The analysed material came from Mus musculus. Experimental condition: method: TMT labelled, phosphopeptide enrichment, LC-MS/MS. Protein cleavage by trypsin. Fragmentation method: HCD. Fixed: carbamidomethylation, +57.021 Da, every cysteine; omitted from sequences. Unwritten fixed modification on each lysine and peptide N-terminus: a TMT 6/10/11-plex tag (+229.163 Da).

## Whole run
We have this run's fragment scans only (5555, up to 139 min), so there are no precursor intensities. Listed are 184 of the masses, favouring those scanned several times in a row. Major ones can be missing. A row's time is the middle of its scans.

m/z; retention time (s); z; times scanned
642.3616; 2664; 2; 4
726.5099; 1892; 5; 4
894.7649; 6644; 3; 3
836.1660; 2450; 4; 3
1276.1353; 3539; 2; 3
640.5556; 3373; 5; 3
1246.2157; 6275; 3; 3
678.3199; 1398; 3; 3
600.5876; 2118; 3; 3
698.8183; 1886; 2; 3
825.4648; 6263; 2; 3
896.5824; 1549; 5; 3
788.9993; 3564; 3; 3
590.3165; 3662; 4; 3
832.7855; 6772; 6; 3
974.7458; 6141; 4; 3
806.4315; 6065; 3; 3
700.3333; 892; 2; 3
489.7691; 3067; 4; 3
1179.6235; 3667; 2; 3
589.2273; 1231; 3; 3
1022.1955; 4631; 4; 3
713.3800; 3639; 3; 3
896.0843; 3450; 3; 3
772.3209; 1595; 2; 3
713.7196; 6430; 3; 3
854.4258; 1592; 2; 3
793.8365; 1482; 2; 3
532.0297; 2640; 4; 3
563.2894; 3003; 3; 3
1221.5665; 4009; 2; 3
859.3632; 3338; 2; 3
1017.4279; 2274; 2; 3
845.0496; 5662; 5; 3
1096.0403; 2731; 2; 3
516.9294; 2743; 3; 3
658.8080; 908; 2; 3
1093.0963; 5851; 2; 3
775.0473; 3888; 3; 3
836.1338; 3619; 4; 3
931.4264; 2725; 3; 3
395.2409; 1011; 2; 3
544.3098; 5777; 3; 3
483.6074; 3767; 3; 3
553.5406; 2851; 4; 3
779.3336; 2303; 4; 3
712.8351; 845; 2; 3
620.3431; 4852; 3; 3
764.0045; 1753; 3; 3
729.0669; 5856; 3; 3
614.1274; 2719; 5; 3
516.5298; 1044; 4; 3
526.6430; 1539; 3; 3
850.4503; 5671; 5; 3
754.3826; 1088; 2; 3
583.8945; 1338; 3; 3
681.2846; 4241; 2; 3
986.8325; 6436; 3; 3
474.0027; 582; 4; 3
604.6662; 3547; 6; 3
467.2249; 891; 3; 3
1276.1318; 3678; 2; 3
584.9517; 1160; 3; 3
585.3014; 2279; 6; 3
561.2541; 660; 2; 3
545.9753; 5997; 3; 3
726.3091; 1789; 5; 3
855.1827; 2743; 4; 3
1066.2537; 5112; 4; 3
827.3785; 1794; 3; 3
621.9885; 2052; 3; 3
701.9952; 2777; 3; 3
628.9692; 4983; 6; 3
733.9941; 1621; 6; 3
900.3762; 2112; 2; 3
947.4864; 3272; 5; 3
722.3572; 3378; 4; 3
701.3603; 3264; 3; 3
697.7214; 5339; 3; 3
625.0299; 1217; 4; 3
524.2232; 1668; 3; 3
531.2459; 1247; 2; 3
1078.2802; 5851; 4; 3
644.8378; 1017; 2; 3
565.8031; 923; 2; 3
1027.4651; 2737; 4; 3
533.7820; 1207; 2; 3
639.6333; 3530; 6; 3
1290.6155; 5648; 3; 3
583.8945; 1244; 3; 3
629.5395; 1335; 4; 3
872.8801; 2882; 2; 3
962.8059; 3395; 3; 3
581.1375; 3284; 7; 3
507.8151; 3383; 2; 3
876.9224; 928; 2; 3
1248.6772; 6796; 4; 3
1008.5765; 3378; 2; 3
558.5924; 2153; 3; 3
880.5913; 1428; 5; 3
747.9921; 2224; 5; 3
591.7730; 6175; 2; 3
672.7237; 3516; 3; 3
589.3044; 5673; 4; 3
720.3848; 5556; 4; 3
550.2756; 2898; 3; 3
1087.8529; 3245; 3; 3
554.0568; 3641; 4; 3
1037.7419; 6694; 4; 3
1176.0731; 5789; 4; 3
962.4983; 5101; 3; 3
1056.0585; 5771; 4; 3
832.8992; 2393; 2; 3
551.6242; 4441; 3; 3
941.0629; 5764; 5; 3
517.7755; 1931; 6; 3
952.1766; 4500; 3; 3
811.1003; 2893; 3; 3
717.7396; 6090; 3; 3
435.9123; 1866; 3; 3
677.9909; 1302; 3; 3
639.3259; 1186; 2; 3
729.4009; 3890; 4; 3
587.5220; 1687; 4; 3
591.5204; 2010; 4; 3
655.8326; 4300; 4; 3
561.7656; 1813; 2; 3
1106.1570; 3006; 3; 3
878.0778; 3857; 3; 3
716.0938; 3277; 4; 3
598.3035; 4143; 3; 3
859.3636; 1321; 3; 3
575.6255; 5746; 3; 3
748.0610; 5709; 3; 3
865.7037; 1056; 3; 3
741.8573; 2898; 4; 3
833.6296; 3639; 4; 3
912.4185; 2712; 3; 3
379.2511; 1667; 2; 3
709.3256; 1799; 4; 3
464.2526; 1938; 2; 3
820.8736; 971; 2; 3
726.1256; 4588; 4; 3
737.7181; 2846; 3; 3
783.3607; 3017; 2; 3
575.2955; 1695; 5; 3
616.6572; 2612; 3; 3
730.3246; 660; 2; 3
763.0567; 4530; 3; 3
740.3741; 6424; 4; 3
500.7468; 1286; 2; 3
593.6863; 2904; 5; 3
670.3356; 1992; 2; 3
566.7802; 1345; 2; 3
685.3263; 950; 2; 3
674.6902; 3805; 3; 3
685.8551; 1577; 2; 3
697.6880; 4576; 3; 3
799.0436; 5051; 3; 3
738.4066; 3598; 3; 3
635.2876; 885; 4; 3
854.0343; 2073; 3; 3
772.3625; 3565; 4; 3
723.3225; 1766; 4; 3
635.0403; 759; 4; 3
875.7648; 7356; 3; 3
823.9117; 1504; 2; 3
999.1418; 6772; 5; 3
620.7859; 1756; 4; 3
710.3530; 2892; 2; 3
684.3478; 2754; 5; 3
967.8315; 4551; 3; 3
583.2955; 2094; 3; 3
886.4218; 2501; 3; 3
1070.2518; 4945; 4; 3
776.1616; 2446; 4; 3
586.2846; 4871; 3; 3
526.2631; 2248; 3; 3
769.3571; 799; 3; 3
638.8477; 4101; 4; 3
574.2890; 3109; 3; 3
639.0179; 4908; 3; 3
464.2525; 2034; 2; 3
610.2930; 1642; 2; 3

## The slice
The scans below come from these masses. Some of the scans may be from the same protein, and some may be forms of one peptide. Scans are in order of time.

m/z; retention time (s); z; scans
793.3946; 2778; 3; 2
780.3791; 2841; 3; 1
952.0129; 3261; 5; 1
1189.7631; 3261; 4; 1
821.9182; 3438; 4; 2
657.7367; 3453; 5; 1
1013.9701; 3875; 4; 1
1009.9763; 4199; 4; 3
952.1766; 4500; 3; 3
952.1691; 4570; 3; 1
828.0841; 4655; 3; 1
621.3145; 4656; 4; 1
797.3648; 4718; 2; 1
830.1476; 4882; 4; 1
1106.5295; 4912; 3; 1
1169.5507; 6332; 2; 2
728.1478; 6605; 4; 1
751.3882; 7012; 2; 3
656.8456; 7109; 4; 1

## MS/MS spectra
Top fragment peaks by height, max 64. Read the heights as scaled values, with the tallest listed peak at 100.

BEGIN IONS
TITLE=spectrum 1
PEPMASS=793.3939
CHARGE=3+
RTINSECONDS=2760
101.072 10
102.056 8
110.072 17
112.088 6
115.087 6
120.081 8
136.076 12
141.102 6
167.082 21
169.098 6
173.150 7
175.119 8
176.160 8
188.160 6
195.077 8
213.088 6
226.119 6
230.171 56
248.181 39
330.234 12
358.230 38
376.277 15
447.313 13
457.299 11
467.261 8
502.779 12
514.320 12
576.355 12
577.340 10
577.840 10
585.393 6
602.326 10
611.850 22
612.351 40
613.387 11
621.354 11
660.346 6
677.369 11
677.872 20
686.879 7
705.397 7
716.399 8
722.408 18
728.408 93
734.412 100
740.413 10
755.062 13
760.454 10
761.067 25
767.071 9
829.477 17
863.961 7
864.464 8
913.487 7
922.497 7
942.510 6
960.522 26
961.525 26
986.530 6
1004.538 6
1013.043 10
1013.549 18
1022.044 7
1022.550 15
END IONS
Fragment ions:
376.277,y1 +K
447.313,y2 +A
576.355,y3 +E
705.397,y4 +E
960.522,y7 +PGT
358.230,b1 +Q
457.299,b2 +V
514.320,b3 +G
613.387,b4 +V
760.454,b5 +F
942.510,y7-H2O
677.369,y11-H3PO4²⁺
829.477,b6-H3PO4
577.340,b9-H3PO4²⁺
330.234,a1
585.393,a4
101.072,immonium Q
102.056,immonium E
112.088,immonium R-NH3
120.081,immonium F
230.171,cleaved tag
577.840,b9-H3PO4²⁺+i
961.525,y7+i
Candidates:
  QVGVFS(+79.97)PARS(+79.97)PGTEEAK	fairly confident, 95%

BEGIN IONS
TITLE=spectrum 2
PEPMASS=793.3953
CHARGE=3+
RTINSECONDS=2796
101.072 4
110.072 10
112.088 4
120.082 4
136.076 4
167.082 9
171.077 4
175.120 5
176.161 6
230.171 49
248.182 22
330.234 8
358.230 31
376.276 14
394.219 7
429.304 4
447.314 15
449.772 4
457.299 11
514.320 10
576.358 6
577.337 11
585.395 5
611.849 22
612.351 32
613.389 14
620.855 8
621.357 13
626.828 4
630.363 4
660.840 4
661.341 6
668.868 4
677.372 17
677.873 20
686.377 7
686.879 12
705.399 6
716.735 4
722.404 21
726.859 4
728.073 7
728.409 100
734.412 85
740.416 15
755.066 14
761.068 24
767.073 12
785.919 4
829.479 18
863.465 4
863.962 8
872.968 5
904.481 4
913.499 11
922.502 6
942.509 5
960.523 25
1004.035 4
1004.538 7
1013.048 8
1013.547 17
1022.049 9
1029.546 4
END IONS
The same precursor as scan 1. Recurring here: scan 1's b2, b3, b4, y1, y2, y3, y4 and y7.
Fragment ions:
376.276,y1 +K
447.314,y2 +A
576.358,y3 +E
705.399,y4 +E
863.465,y6 +GT
960.523,y7 +P
358.230,b1 +Q
457.299,b2 +V
514.320,b3 +G
613.389,b4 +V
942.509,y7-H2O
1029.546,y8-H3PO4
677.372,y11-H3PO4²⁺
829.479,b6-H3PO4
577.337,b9-H3PO4²⁺
660.840,b10-H3PO4²⁺
330.234,a1
429.304,a2
585.395,a4
101.072,immonium Q
112.088,immonium R-NH3
120.082,immonium F
230.171,cleaved tag
661.341,b10-H3PO4²⁺+i
677.873,y11-H3PO4²⁺+i
Candidates:
  QVGVFS(+79.97)PARS(+79.97)PGTEEAK	confident, 98%

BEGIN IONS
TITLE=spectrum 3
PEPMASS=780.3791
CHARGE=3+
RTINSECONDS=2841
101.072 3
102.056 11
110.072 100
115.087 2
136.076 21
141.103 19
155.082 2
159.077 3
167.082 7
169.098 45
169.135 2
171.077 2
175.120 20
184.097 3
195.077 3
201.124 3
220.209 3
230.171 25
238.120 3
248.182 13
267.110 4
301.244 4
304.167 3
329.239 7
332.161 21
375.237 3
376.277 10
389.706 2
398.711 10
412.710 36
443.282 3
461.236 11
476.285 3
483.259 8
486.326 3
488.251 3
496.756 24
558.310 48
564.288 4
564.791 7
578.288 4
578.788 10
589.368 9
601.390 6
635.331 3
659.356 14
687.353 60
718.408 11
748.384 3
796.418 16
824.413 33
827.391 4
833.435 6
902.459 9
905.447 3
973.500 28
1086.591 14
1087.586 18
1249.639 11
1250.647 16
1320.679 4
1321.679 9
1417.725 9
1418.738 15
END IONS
Fragment ions:
175.120,y1 +R
375.237,y3 +TV
476.285,y4 +T
589.368,y5 +I
718.408,y6 +E
833.435,y7 +D
329.239,b1 +V
443.282,b2 +N
558.310,b3 +D
687.353,b4 +E
824.413,b5 +H
412.710,b5²⁺
461.236,b6²⁺ +P
496.756,b7²⁺ +A
578.288,b8²⁺ +Y
902.459,y8-H3PO4
973.500,y9-H3PO4
1086.591,y10-H3PO4
1249.639,y11-H3PO4
1320.679,y12-H3PO4
1417.725,y13-H3PO4
1250.647,b9-H2O
1321.679,b10-H2O
301.244,a1
659.356,a4
796.418,a5
141.103,int PA-CO
169.098,int PA
201.124,int TV
267.110,int EH
332.161,int PAY
102.056,immonium E
110.072,immonium H
136.076,immonium Y
230.171,cleaved tag
1087.586,y10-H3PO4+i
1418.738,y13-H3PO4+i
Candidates:
  VNDEHPAYLAS(+79.97)DEITTVR	confident, 99%

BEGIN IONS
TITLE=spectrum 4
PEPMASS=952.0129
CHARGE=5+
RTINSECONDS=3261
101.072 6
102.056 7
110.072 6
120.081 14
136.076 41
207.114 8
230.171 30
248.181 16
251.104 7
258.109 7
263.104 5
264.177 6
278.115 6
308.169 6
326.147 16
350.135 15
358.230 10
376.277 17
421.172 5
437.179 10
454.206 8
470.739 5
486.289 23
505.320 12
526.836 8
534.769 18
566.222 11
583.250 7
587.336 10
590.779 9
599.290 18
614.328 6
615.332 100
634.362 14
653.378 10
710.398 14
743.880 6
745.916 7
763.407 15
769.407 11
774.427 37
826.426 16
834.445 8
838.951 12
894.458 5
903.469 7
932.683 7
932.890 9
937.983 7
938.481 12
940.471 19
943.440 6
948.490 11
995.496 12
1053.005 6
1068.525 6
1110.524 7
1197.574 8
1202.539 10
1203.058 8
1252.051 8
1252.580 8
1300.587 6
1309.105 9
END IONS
Fragment ions:
376.277,y1 +K
505.320,y2 +E
634.362,y3 +E
763.407,y4 +E
834.445,y5 +A
948.490,y6 +N
653.378,y7²⁺ +K
710.398,y8²⁺ +N
745.916,y9²⁺ +A
774.427,y10²⁺ +G
838.951,y11²⁺ +E
903.469,y12²⁺ +E
358.230,b1 +Q
486.289,b2 +Q
615.332,b3 +E
769.407,b5 +PG
826.426,b6 +G
940.471,b7 +N
1068.525,b8 +Q
1197.574,b9 +E
894.458,y12-H2O²⁺
937.983,y13-H3PO4²⁺
995.496,y14-H3PO4²⁺
1053.005,y15-H3PO4²⁺
1110.524,y16-H3PO4²⁺
587.336,a3
258.109,int QE
263.104,int FD
278.115,int YN
326.147,int PGGN
454.206,int PGGNQ
583.250,int PGGNQE
101.072,immonium Q
102.056,immonium E
120.081,immonium F
136.076,immonium Y
230.171,cleaved tag
938.481,y13-H3PO4²⁺+i
Candidates:
  QQEPGGNQEAS(+79.97)FDYYNVSDDDDS(+79.97)EEGANKNAEEEK	doubtful, 35%
  QQEPGGNQEASFDYYNVS(+79.97)DDDDS(+79.97)EEGANKNAEEEK	doubtful, 30%
  QQEPGGNQEASFDY(+79.97)YNVSDDDDS(+79.97)EEGANKNAEEEK	doubtful, 20%
  QQEPGGNQEASFDYY(+79.97)NVSDDDDS(+79.97)EEGANKNAEEEK	doubtful, 15%

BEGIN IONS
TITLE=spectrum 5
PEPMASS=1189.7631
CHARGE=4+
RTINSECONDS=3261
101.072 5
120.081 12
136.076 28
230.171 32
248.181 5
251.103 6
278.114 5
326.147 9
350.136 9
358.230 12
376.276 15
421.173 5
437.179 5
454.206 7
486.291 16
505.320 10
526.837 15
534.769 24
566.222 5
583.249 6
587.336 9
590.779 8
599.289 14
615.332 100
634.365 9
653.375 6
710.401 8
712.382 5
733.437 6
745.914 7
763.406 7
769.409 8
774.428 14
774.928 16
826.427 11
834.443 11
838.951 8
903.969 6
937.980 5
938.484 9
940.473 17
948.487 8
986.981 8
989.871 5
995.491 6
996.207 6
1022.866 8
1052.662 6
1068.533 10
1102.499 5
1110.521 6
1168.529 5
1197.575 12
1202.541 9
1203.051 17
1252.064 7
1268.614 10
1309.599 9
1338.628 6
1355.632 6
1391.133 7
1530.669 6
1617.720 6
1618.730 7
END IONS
Fragment ions:
376.276,y1 +K
505.320,y2 +E
634.365,y3 +E
763.406,y4 +E
834.443,y5 +A
948.487,y6 +N
653.375,y7²⁺ +K
710.401,y8²⁺ +N
745.914,y9²⁺ +A
774.428,y10²⁺ +G
838.951,y11²⁺ +E
986.981,y13²⁺ +S(+79.97)E
358.230,b1 +Q
486.291,b2 +Q
615.332,b3 +E
712.382,b4 +P
769.409,b5 +G
826.427,b6 +G
940.473,b7 +N
1068.533,b8 +Q
1197.575,b9 +E
1268.614,b10 +A
1355.632,b11 +S
937.980,y13-H3PO4²⁺
995.491,y14-H3PO4²⁺
1110.521,y16-H3PO4²⁺
1338.628,b11-NH3
587.336,a3
278.114,int YN
326.147,int PGGN
350.136,int SFD
421.173,int ASFD
454.206,int PGGNQ
583.249,int PGGNQE
101.072,immonium Q
120.081,immonium F
136.076,immonium Y
230.171,cleaved tag
774.928,y10²⁺+i
938.484,y13-H3PO4²⁺+i
Candidates:
  QQEPGGNQEASFDYYNVS(+79.97)DDDDS(+79.97)EEGANKNAEEEK	tentative, 40%
  QQEPGGNQEASFDYY(+79.97)NVSDDDDS(+79.97)EEGANKNAEEEK	doubtful, 30%
  QQEPGGNQEASFDY(+79.97)YNVSDDDDS(+79.97)EEGANKNAEEEK	doubtful, 25%

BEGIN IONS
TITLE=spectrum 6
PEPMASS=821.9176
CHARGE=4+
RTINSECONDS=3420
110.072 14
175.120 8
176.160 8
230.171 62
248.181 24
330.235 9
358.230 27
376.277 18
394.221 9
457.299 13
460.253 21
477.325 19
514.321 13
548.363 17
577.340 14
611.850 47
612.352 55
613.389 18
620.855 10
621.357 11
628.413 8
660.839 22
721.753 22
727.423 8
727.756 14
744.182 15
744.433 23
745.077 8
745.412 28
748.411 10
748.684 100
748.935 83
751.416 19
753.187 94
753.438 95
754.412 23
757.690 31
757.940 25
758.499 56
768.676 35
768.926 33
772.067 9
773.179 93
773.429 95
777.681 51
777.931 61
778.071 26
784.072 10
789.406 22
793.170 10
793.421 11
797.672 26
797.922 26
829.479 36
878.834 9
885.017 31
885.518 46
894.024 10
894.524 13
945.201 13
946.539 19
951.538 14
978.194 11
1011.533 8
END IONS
Compared with scan 2, this peptide measures about 906.48 Da heavier. The peaks in common include that scan's b1, b2, b3, b4 and y1.
Fragment ions:
376.277,y1 +K
477.325,y2 +T
548.363,y3 +A
758.499,y5 +PL
358.230,b1 +Q
457.299,b2 +V
514.321,b3 +G
613.389,b4 +V
628.413,y8-H3PO4²⁺
885.017,y13-H3PO4²⁺
829.479,b6-H3PO4
577.340,b9-H3PO4²⁺
660.839,b10-H3PO4²⁺
330.235,a1
230.171,cleaved tag
885.518,y13-H3PO4²⁺+i
Candidates:
  QVGVFS(+79.97)PARS(+79.97)PGTEEAKS(+79.97)PLATK	fairly confident, 95%

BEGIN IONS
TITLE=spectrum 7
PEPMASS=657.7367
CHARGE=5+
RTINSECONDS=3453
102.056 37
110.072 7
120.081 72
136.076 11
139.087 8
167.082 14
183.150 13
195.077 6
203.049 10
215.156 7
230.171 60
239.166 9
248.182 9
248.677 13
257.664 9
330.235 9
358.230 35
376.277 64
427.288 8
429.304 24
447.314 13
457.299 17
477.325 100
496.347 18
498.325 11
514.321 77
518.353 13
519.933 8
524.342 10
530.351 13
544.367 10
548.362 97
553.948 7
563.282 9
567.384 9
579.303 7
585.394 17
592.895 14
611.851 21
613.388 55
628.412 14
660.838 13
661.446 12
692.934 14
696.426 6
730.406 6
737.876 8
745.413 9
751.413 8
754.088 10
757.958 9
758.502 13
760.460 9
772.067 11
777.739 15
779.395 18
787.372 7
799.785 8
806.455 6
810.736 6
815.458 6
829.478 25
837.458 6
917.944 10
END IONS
Same neutral mass as scan 6, in a different charge state. Shared peaks include scan 6's b1, b2, b3, b4, y1, y2, y3 and y5.
Fragment ions:
376.277,y1 +K
477.325,y2 +T
239.166,y2²⁺
548.362,y3 +A
661.446,y4 +L
758.502,y5 +P
358.230,b1 +Q
457.299,b2 +V
514.321,b3 +G
613.388,b4 +V
760.460,b5 +F
530.351,y3-H2O
592.895,y7-H3PO4²⁺
628.412,y8-H3PO4²⁺
692.934,y9-H3PO4²⁺
829.478,b6-H3PO4
660.838,b10-H3PO4²⁺
737.876,b12-H3PO4²⁺
330.235,a1
429.304,a2
585.394,a4
102.056,immonium E
120.081,immonium F
230.171,cleaved tag
Candidates:
  QVGVFS(+79.97)PARS(+79.97)PGTEEAKS(+79.97)PLATK	confident, 98%

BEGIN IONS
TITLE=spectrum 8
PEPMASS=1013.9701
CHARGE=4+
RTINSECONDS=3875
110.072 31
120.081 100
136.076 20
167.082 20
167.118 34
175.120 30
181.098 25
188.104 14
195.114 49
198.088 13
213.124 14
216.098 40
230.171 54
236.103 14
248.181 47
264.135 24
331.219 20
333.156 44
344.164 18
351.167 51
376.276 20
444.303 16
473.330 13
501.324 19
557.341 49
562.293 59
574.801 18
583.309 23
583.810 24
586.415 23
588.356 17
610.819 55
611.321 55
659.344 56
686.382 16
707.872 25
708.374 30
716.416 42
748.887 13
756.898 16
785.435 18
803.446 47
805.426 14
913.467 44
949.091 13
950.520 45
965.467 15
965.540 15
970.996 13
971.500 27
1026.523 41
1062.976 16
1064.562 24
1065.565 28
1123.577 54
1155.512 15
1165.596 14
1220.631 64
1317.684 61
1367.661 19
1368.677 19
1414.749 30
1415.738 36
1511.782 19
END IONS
Fragment ions:
175.120,y1 +R
557.341,y5
686.382,y6 +E
1026.523,y9 +PNE
1123.577,y10 +P
562.293,y10²⁺
1220.631,y11 +P
610.819,y11²⁺
1317.684,y12 +P
659.344,y12²⁺
1414.749,y13 +P
707.872,y13²⁺
1511.782,y14 +P
331.219,b1 +T
444.303,b2 +L
501.324,b3 +G
588.356,b4 +S
716.416,b5 +Q
803.446,b6 +S
950.520,b7 +F
1064.562,b8 +N
1367.661,b11 +TSD
785.435,b6-H2O
473.330,a3
167.118,int PP-CO
188.104,int SQ-CO
195.114,int PP
198.088,int SQ-H2O
216.098,int SQ
120.081,immonium F
230.171,cleaved tag
611.321,y11²⁺+i
708.374,y13²⁺+i
1065.565,b8+i
1368.677,b11+i
Candidates:
  TLGSQSFNTSDSTM(+15.99)LT(+79.97)PPSS(+79.97)PPPPPPPNEEPATLR	doubtful, 35%
  TLGSQSFNTSDSTM(+15.99)LTPPS(+79.97)S(+79.97)PPPPPPPNEEPATLR	doubtful, 10%
  TLGSQSFNTSDST(+79.97)M(+15.99)LTPPSS(+79.97)PPPPPPPNEEPATLR	doubtful, 10%
  TLGSQSFNTSDST(+79.97)M(+15.99)LT(+79.97)PPSSPPPPPPPNEEPATLR	doubtful, 10%

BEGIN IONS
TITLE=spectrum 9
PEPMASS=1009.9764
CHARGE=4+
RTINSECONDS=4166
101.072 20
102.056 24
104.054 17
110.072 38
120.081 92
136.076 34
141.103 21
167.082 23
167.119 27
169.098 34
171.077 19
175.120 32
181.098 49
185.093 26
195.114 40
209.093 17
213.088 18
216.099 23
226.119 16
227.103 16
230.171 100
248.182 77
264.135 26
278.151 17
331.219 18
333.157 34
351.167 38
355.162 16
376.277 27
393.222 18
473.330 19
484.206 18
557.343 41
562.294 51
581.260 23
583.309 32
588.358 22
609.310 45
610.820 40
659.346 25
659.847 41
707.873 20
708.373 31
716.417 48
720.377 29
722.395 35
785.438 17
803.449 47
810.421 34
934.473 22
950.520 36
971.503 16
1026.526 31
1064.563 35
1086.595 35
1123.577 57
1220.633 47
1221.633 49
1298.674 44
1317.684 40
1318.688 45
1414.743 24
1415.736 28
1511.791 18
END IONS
Fragment ions:
175.120,y1 +R
557.343,y5
1026.526,y9
1123.577,y10 +P
562.294,y10²⁺
1220.633,y11 +P
610.820,y11²⁺
1317.684,y12 +P
659.346,y12²⁺
1414.743,y13 +P
707.873,y13²⁺
1511.791,y14 +P
331.219,b1 +T
588.358,b4 +LGS
716.417,b5 +Q
803.449,b6 +S
950.520,b7 +F
1064.563,b8 +N
785.438,b6-H2O
473.330,a3
101.072,immonium Q
102.056,immonium E
104.054,immonium M
120.081,immonium F
230.171,cleaved tag
708.373,y13²⁺+i
1221.633,y11+i
1318.688,y12+i
1415.736,y13+i
Candidates:
  TLGSQSFNTSDSTMLT(+79.97)PPSS(+79.97)PPPPPPPNEEPATLR	doubtful, 20%
  TLGSQSFNTSDS(+79.97)TMLTPPSS(+79.97)PPPPPPPNEEPATLR	doubtful, 10%
  TLGSQSFNTSDS(+79.97)TMLT(+79.97)PPSSPPPPPPPNEEPATLR	doubtful, 5%
  TLGSQSFNTS(+79.97)DSTMLTPPSS(+79.97)PPPPPPPNEEPATLR	doubtful, 5%

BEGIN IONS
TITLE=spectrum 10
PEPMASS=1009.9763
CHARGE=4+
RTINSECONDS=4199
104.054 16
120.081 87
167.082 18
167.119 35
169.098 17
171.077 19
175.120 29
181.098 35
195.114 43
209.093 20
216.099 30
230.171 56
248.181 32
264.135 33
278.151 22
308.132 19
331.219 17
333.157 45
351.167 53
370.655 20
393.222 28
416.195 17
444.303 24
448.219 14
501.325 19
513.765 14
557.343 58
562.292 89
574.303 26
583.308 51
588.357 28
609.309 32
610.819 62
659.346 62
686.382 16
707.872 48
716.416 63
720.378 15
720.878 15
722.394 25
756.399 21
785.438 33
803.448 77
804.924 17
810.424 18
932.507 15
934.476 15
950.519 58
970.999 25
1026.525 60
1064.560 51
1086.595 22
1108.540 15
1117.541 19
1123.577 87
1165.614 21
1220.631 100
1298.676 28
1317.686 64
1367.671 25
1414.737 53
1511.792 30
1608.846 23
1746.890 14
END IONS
Fragment ions:
175.120,y1 +R
557.343,y5
686.382,y6 +E
1026.525,y9 +PNE
513.765,y9²⁺
1123.577,y10 +P
562.292,y10²⁺
1220.631,y11 +P
610.819,y11²⁺
1317.686,y12 +P
659.346,y12²⁺
1414.737,y13 +P
707.872,y13²⁺
1511.792,y14 +P
756.399,y14²⁺
1608.846,y15 +P
804.924,y15²⁺
331.219,b1 +T
444.303,b2 +L
501.325,b3 +G
588.357,b4 +S
716.416,b5 +Q
803.448,b6 +S
950.519,b7 +F
1064.560,b8 +N
1165.614,b9 +T
1367.671,b11 +SD
785.438,b6-H2O
932.507,b7-H2O
167.119,int PP-CO
169.098,int PA
195.114,int PP
216.099,int SQ
104.054,immonium M
120.081,immonium F
230.171,cleaved tag
Candidates:
  TLGSQSFNTSDSTMLT(+79.97)PPSS(+79.97)PPPPPPPNEEPATLR	doubtful, 30%
  TLGSQSFNTSDST(+79.97)MLT(+79.97)PPSSPPPPPPPNEEPATLR	doubtful, 10%
  TLGSQSFNTSDS(+79.97)TMLT(+79.97)PPSSPPPPPPPNEEPATLR	doubtful, 10%
  TLGSQSFNTSDST(+79.97)MLTPPSS(+79.97)PPPPPPPNEEPATLR	doubtful, 10%

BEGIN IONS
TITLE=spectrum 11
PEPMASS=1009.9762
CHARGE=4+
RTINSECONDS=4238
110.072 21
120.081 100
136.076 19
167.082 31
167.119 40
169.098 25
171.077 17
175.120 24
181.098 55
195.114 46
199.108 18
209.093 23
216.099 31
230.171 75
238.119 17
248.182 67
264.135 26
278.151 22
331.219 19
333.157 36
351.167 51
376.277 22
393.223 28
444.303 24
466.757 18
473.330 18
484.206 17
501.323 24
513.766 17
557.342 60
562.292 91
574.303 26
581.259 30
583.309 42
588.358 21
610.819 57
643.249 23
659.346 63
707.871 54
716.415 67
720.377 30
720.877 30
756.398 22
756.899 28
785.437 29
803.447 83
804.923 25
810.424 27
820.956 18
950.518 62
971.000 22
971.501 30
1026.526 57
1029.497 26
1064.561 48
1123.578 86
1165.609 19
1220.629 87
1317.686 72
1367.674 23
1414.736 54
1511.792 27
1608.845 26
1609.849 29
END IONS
Fragment ions:
175.120,y1 +R
557.342,y5
1026.526,y9
513.766,y9²⁺
1123.578,y10 +P
562.292,y10²⁺
1220.629,y11 +P
610.819,y11²⁺
1317.686,y12 +P
659.346,y12²⁺
1414.736,y13 +P
707.871,y13²⁺
1511.792,y14 +P
756.398,y14²⁺
1608.845,y15 +P
804.923,y15²⁺
331.219,b1 +T
444.303,b2 +L
501.323,b3 +G
588.358,b4 +S
716.415,b5 +Q
803.447,b6 +S
950.518,b7 +F
1064.561,b8 +N
1165.609,b9 +T
1367.674,b11 +SD
785.437,b6-H2O
473.330,a3
167.119,int PP-CO
169.098,int PA
195.114,int PP
216.099,int SQ
643.249,int PPSS(+79.97)PP
120.081,immonium F
230.171,cleaved tag
756.899,y14²⁺+i
1609.849,y15+i
Candidates:
  TLGSQSFNTSDSTMLT(+79.97)PPSS(+79.97)PPPPPPPNEEPATLR	doubtful, 30%
  TLGSQSFNTSDST(+79.97)MLT(+79.97)PPSSPPPPPPPNEEPATLR	doubtful, 10%
  TLGSQSFNTSDS(+79.97)TMLT(+79.97)PPSSPPPPPPPNEEPATLR	doubtful, 10%
  TLGSQSFNTSDST(+79.97)MLTPPSS(+79.97)PPPPPPPNEEPATLR	doubtful, 10%

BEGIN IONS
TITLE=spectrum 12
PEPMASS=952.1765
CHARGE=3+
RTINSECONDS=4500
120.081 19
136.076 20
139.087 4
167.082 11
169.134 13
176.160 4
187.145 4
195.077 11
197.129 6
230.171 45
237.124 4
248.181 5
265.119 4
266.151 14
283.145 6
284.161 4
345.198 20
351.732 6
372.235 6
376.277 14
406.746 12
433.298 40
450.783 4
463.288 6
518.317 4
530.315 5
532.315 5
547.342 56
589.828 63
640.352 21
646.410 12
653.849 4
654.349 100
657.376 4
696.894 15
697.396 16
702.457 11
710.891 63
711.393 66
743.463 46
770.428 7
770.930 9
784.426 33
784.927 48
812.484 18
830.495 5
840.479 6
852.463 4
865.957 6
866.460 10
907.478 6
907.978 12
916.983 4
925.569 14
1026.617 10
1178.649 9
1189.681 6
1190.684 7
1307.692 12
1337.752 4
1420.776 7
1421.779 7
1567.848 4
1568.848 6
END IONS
Fragment ions:
376.277,y1 +K
433.298,y2 +G
547.342,y3 +N
646.410,y4 +V
743.463,y5 +P
372.235,y5²⁺
345.198,b1 +D
702.457,b2 +K
351.732,b2²⁺
450.783,b4²⁺ +PT
532.315,b5²⁺ +Y
1178.649,b6 +D
589.828,b6²⁺
1307.692,b7 +E
654.349,b7²⁺
1420.776,b8 +I
710.891,b8²⁺
1567.848,b9 +F
784.426,b9²⁺
865.957,b10²⁺ +Y
530.315,y3-NH3
812.484,y6-H3PO4
406.746,y6-H3PO4²⁺
925.569,y7-H3PO4
463.288,y7-H3PO4²⁺
1026.617,y8-H3PO4
1189.681,y9-H3PO4
907.478,b11-H2O²⁺
169.134,int PV-CO
197.129,int PV
237.124,int TY-CO
265.119,int TY
120.081,immonium F
136.076,immonium Y
230.171,cleaved tag
711.393,b8²⁺+i
784.927,b9²⁺+i
866.460,b10²⁺+i
1190.684,y9-H3PO4+i
1421.779,b8+i
1568.848,b9+i
Candidates:
  DKPTYDEIFYTLS(+79.97)PVNGK	confident, 98%

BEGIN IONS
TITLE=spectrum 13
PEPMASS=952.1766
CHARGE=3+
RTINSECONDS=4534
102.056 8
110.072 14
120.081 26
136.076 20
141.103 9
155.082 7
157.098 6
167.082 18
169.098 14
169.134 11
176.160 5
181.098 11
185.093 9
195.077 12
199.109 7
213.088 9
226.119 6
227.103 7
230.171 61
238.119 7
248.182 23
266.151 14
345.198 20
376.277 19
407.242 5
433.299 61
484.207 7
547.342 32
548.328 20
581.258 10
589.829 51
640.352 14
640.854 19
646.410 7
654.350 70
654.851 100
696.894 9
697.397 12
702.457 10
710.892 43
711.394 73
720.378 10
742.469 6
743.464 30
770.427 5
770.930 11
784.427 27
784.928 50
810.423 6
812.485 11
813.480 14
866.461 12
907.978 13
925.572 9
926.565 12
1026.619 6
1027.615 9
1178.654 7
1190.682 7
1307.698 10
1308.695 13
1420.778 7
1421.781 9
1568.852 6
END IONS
The same precursor as scan 12. The peaks in common include scan 12's b8, b8²⁺, b9²⁺, y1, y2, y3, y4 and y5.
Fragment ions:
376.277,y1 +K
433.299,y2 +G
547.342,y3 +N
646.410,y4 +V
743.464,y5 +P
345.198,b1 +D
702.457,b2 +K
1178.654,b6
589.829,b6²⁺
1307.698,b7 +E
654.350,b7²⁺
1420.778,b8 +I
710.892,b8²⁺
784.427,b9²⁺ +F
812.485,y6-H3PO4
925.572,y7-H3PO4
1026.619,y8-H3PO4
907.978,b11-NH3²⁺
181.098,int PT-H2O
199.109,int PT
102.056,immonium E
120.081,immonium F
136.076,immonium Y
230.171,cleaved tag
654.851,b7²⁺+i
711.394,b8²⁺+i
784.928,b9²⁺+i
1308.695,b7+i
1421.781,b8+i
Candidates:
  DKPTYDEIFYTLS(+79.97)PVNGK	confident, 98%

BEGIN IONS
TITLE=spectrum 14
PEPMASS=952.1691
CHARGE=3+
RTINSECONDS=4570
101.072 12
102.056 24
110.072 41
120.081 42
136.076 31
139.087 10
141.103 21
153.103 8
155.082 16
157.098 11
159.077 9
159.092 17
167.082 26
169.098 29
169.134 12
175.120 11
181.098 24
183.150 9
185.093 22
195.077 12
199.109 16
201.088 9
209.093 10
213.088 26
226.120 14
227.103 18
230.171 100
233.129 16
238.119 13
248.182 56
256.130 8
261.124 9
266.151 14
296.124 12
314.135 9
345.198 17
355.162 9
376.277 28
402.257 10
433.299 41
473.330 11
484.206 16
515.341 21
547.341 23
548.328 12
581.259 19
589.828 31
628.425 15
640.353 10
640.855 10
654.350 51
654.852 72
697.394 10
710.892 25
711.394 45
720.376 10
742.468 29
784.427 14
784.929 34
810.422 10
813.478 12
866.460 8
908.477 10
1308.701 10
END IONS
Same precursor as scan 12. The peaks in common include that scan's b1, b6²⁺, b7²⁺, b8²⁺, b9²⁺, y1, y2 and y3.
Fragment ions:
376.277,y1 +K
433.299,y2 +G
547.341,y3 +N
345.198,b1 +D
589.828,b6²⁺
654.350,b7²⁺ +E
710.892,b8²⁺ +I
784.427,b9²⁺ +F
102.056,immonium E
120.081,immonium F
136.076,immonium Y
230.171,cleaved tag
654.852,b7²⁺+i
Candidates:
  DKPTYDEIFYTLS(+79.97)PVNGK	tentative, 50%
  DKPTYDEIFY(+79.97)TLSPVNGK	doubtful, 30%
  DKPTYDEIFYT(+79.97)LSPVNGK	doubtful, 10%

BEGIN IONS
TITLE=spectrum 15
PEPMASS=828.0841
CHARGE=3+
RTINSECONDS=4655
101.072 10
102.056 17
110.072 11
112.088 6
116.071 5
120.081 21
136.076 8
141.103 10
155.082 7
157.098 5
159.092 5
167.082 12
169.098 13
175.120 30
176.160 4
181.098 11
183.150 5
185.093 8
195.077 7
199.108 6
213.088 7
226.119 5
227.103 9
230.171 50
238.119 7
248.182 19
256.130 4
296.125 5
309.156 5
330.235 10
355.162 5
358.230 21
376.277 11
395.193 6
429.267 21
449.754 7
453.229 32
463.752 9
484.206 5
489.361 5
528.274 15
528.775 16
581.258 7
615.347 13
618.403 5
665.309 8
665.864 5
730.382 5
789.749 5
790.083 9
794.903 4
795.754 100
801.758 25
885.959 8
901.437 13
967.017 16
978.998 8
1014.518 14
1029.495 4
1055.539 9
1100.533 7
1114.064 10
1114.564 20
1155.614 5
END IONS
Fragment ions:
175.120,y1 +R
453.229,y3 +MF
665.309,y5 +PD
358.230,b1 +Q
429.267,b2 +A
615.347,b3 +W
901.437,y7-NH3
1029.495,y8-NH3
1100.533,y9-NH3
1055.539,b7-H3PO4
330.235,a1
101.072,immonium Q
102.056,immonium E
112.088,immonium R-NH3
120.081,immonium F
159.092,immonium W
230.171,cleaved tag
Candidates:
  QAWLS(+79.97)EEVLAQPRPDMFR	fairly confident, 90%

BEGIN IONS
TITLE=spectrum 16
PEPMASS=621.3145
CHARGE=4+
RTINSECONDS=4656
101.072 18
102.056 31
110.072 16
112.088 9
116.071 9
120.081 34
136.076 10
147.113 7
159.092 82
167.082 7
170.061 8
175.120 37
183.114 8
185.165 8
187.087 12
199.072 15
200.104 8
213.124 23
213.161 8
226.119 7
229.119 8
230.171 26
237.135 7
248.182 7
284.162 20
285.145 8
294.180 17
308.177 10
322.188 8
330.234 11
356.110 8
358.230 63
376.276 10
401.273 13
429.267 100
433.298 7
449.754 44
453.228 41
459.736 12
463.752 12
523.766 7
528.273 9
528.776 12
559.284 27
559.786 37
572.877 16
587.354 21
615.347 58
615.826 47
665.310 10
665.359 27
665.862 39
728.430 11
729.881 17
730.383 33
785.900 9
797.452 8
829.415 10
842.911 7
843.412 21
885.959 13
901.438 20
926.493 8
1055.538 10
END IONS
Same neutral mass as scan 15, in a different charge state and at about the same time. Shared peaks include scan 15's b1, b2, b3, y1, y3 and y5.
Fragment ions:
175.120,y1 +R
322.188,y2 +F
453.228,y3 +M
665.310,y5 +PD
459.736,y7²⁺ +PR
523.766,y8²⁺ +Q
559.284,y9²⁺ +A
615.826,y10²⁺ +L
665.359,y11²⁺ +V
729.881,y12²⁺ +E
358.230,b1 +Q
429.267,b2 +A
615.347,b3 +W
728.430,b4 +L
901.438,y7-NH3
797.452,b5-H3PO4
926.493,b6-H3PO4
1055.538,b7-H3PO4
330.234,a1
401.273,a2
587.354,a3
185.165,int VL-CO
200.104,int AQ
213.161,int VL
226.119,int QP
229.119,int EV
101.072,immonium Q
102.056,immonium E
112.088,immonium R-NH3
120.081,immonium F
159.092,immonium W
230.171,cleaved tag
559.786,y9²⁺+i
665.862,y11²⁺+i
Candidates:
  QAWLS(+79.97)EEVLAQPRPDMFR	confident, 99%

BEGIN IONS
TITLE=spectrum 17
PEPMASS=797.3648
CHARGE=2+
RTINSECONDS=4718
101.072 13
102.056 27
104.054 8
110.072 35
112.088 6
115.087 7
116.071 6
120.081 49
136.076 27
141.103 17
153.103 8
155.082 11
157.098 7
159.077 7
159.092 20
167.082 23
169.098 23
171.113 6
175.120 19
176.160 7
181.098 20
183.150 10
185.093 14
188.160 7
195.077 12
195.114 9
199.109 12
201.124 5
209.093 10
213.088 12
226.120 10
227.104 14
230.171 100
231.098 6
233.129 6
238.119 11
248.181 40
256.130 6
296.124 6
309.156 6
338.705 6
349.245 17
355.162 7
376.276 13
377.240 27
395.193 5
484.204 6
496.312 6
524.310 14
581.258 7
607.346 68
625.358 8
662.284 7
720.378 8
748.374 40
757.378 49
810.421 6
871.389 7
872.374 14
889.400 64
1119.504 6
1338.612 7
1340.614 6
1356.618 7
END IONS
Fragment ions:
175.120,y1 +R
889.400,y7
377.240,b1 +F
524.310,b2 +F
871.389,y7-H2O
872.374,y7-NH3
1119.504,y9-H3PO4
607.346,b3-H3PO4
349.245,a1
496.312,a2
748.374,prec-H3PO4²⁺
112.088,immonium R-NH3
120.081,immonium F
159.092,immonium W
230.171,cleaved tag
Candidates:
  FFT(+79.97)PPSCWSR	fairly confident, 90%

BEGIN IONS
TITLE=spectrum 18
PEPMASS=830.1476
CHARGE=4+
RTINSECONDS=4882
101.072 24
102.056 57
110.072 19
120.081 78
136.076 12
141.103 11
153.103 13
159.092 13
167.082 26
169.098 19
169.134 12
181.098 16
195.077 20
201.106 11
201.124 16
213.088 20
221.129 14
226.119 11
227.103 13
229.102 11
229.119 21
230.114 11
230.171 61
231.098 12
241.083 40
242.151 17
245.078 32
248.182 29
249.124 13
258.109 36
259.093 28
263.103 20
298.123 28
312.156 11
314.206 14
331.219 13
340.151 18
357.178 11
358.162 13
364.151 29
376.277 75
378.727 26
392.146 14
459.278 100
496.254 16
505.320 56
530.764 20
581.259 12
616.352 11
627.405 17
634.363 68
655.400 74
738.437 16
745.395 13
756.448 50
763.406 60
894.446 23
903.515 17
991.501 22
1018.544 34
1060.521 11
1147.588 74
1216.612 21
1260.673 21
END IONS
Fragment ions:
376.277,y1 +K
505.320,y2 +E
634.363,y3 +E
763.406,y4 +E
894.446,y5 +M
991.501,y6 +P
496.254,y6²⁺
331.219,b1 +T
459.278,b2 +Q
655.400,b4 +PV
756.448,b5 +T
903.515,b6 +F
1018.544,b7 +D
1147.588,b8 +E
1260.673,b9 +I
616.352,y3-H2O
745.395,y4-H2O
1060.521,y7-H3PO4
530.764,y7-H3PO4²⁺
1216.612,y9-H3PO4
738.437,b5-H2O
627.405,a4
201.106,int PM-CO
201.124,int VT
221.129,int TF-CO
226.119,int QP
229.102,int PM
229.119,int EV
230.114,int QE-CO
231.098,int EE-CO
241.083,int EE-H2O
242.151,int IQ
245.078,int DE
249.124,int TF
258.109,int QE
259.093,int EE
263.103,int FD
340.151,int DEI-H2O
357.178,int QEV
358.162,int DEI
364.151,int TFD
392.146,int FDE
101.072,immonium Q
102.056,immonium E
120.081,immonium F
230.171,cleaved tag
Candidates:
  TQPVTFDEIQEVEEEGVS(+79.97)PMEEEK	confident, 99%

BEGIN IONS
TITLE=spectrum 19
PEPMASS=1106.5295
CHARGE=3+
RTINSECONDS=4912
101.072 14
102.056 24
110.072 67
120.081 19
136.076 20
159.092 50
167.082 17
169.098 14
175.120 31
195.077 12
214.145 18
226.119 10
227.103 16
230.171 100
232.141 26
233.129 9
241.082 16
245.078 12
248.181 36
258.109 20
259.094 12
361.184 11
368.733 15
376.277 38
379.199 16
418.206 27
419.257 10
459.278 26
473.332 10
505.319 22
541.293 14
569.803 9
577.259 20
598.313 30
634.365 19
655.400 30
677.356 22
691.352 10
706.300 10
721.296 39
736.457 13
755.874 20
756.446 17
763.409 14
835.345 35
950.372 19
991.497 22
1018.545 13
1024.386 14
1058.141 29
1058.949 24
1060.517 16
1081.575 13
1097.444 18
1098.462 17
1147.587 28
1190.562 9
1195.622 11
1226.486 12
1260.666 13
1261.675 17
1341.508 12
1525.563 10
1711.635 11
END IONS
Same neutral mass as scan 18, in a different charge state and at about the same time. Shared peaks include that scan's b7, b8, b9, y1, y2, y3, y4 and y6.
Fragment ions:
376.277,y1 +K
505.319,y2 +E
634.365,y3 +E
763.409,y4 +E
991.497,y6 +PM
459.278,b2 +TQ
655.400,b4 +PV
756.446,b5 +T
1018.545,b7 +FD
1147.587,b8 +E
1260.666,b9 +I
1060.517,y7-H3PO4
101.072,immonium Q
102.056,immonium E
120.081,immonium F
230.171,cleaved tag
1261.675,b9+i
Candidates:
  TQPVTFDEIQEVEEEGVS(+79.97)PMEEEK	confident, 99%

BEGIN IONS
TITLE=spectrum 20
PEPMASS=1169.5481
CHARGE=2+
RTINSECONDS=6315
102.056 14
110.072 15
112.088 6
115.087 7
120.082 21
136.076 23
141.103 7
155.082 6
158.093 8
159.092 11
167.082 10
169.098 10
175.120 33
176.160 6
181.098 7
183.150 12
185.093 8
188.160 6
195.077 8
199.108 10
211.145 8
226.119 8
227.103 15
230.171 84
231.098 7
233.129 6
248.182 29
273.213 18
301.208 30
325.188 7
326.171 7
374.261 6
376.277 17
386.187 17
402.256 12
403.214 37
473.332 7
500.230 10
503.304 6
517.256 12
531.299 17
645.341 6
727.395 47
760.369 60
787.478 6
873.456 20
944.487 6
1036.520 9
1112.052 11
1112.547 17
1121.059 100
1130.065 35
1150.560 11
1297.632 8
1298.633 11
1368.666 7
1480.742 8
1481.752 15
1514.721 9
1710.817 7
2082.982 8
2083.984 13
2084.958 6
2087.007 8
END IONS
Fragment ions:
175.120,y1 +R
403.214,y3 +PM
517.256,y4 +N
727.395,y6 +PL
301.208,b1 +A
402.256,b2 +T
531.299,b3 +E
645.341,b4 +N
760.369,b5 +D
873.456,b6 +I
1036.520,b7 +Y
1150.560,b8 +N
1297.632,b9 +F
158.093,y1-NH3
386.187,y3-NH3
500.230,y4-NH3
1480.742,y12-H3PO4
273.213,a1
374.261,a2
503.304,a3
183.150,int PL-CO
211.145,int PL
231.098,int TE
325.188,int PLN
102.056,immonium E
112.088,immonium R-NH3
120.082,immonium F
136.076,immonium Y
230.171,cleaved tag
1298.633,b9+i
Candidates:
  ATENDIYNFFS(+79.97)PLNPMR	confident, 99%

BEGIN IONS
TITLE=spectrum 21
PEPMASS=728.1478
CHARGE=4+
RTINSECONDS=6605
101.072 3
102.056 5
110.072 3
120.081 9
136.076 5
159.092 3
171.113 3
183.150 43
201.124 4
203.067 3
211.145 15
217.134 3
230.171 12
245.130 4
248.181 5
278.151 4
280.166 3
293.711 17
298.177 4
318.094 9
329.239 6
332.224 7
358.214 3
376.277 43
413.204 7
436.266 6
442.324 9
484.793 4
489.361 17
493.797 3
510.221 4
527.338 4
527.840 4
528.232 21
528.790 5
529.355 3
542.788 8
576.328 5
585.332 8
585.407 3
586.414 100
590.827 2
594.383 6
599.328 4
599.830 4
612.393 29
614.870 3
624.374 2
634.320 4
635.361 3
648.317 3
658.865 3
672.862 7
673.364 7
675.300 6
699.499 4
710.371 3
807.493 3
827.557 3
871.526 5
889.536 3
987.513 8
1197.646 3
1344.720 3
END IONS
Fragment ions:
376.277,y1 +K
489.361,y2 +I
586.414,y3 +P
293.711,y3²⁺
699.499,y4 +I
827.557,y6 +GA
329.239,b1 +V
442.324,b2 +I
529.355,b3 +S
710.371,b4 +T(+79.97)
612.393,b4-H3PO4
987.513,b7-H3PO4
1197.646,b9-H3PO4
1344.720,b10-H3PO4
171.113,int IG
183.150,int PI-CO
201.124,int IS
203.067,int SD
211.145,int PI
217.134,int FP-CO
245.130,int FP
280.166,int PIS-H2O
298.177,int PIS
318.094,int SDD
358.214,int PIF
413.204,int PISD
528.232,int PISDD
120.081,immonium F
230.171,cleaved tag
Candidates:
  VIST(+79.97)PPT(+79.97)PIFPISDDIGAIPIK	confident, 98%

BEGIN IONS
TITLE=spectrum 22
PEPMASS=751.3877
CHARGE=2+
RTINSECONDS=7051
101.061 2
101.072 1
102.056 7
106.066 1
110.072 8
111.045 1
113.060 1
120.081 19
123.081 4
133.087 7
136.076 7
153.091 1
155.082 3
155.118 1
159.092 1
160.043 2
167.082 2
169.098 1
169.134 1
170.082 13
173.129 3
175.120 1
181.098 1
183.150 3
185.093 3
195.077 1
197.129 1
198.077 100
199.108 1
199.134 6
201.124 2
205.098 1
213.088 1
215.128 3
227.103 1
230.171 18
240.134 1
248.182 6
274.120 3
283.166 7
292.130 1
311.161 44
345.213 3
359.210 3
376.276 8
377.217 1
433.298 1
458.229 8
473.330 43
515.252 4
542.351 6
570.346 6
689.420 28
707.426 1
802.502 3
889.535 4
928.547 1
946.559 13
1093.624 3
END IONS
Fragment ions: nothing assigned
Candidates: no confident match

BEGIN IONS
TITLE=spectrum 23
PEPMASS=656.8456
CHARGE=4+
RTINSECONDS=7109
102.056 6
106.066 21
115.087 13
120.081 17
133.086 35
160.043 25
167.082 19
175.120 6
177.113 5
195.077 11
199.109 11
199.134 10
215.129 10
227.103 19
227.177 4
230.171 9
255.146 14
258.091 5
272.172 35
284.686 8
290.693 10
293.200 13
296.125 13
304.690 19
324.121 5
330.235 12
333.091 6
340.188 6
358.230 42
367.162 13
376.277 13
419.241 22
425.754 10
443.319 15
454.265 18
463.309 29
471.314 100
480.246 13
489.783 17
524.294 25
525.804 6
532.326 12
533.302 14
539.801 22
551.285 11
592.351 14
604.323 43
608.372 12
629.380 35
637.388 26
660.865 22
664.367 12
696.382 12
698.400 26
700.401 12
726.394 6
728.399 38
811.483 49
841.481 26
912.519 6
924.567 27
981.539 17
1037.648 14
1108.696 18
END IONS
Fragment ions:
175.120,y1 +R
272.172,y2 +P
419.241,y3 +F
532.326,y4 +L
629.380,y5 +P
358.230,b2 +GA
471.314,b3 +L
728.399,b5 +PC
841.481,b6 +L
912.519,b7 +A
255.146,y2-NH3
698.400,y6-H3PO4
811.483,y7-H3PO4
924.567,y8-H3PO4
1037.648,y9-H3PO4
1108.696,y10-H3PO4
981.539,b8-H3PO4
330.235,a2
443.319,a3
700.401,a5
199.109,int PE-CO
227.103,int PE
227.177,int LL
258.091,int PC
340.188,int PEL
102.056,immonium E
120.081,immonium F
230.171,cleaved tag
Candidates:
  GALPCLAS(+79.97)PELALLLS(+79.97)PLFPR	confident, 99%

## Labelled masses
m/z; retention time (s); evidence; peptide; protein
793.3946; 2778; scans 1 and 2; QVGVFS(+79.97)PARS(+79.97)PGTEEAK; Mical3
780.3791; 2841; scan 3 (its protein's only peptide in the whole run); VNDEHPAYLAS(+79.97)DEITTVR; Opa1 (rests on one peptide)
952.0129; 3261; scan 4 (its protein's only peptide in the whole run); QQEPGGNQEAS(+79.97)FDYYNVSDDDDS(+79.97)EEGANKNAEEEK (site uncertain); Stox2 (rests on one peptide)
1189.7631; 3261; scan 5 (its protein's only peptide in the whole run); QQEPGGNQEASFDYYNVS(+79.97)DDDDS(+79.97)EEGANKNAEEEK (site uncertain); Stox2 (rests on one peptide)
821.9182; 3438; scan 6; QVGVFS(+79.97)PARS(+79.97)PGTEEAKS(+79.97)PLATK; Mical3
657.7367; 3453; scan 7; QVGVFS(+79.97)PARS(+79.97)PGTEEAKS(+79.97)PLATK; Mical3
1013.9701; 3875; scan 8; TLGSQSFNTSDSTM(+15.99)LT(+79.97)PPSS(+79.97)PPPPPPPNEEPATLR (only a guess); Mical3, if the peptide is right
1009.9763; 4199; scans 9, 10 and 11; TLGSQSFNTSDSTMLT(+79.97)PPSS(+79.97)PPPPPPPNEEPATLR (only a guess); Mical3, if the peptide is right
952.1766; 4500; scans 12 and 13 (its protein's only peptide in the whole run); DKPTYDEIFYTLS(+79.97)PVNGK; Ehd1 (rests on one peptide)
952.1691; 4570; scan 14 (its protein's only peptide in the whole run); DKPTYDEIFYTLS(+79.97)PVNGK (site uncertain); Ehd1 (rests on one peptide)
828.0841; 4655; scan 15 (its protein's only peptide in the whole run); QAWLS(+79.97)EEVLAQPRPDMFR; Rgs14 (rests on one peptide)
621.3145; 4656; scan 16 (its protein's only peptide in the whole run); QAWLS(+79.97)EEVLAQPRPDMFR; Rgs14 (rests on one peptide)
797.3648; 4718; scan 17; FFT(+79.97)PPSCWSR; Mical3
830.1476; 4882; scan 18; TQPVTFDEIQEVEEEGVS(+79.97)PMEEEK; Ag2
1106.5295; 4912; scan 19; TQPVTFDEIQEVEEEGVS(+79.97)PMEEEK; Ag2
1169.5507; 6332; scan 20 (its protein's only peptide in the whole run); ATENDIYNFFS(+79.97)PLNPMR; Hnrnph2 (rests on one peptide)
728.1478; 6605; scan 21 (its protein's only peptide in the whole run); VIST(+79.97)PPT(+79.97)PIFPISDDIGAIPIK; Ptprz1 (rests on one peptide)
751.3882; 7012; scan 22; unassigned; -
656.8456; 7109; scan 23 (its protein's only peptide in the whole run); GALPCLAS(+79.97)PELALLLS(+79.97)PLFPR; Rusc1 (rests on one peptide)

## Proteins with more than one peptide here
- Scans 1, 2, 6, 7 and 17: 3 peptides of [F-actin]-monooxygenase MICAL3 (Mical3, Q8CJ19). These scans cover residues 1162-1184 and 1543-1552 of its 1993 residues. Scans 8, 9, 10 and 11 may belong here too.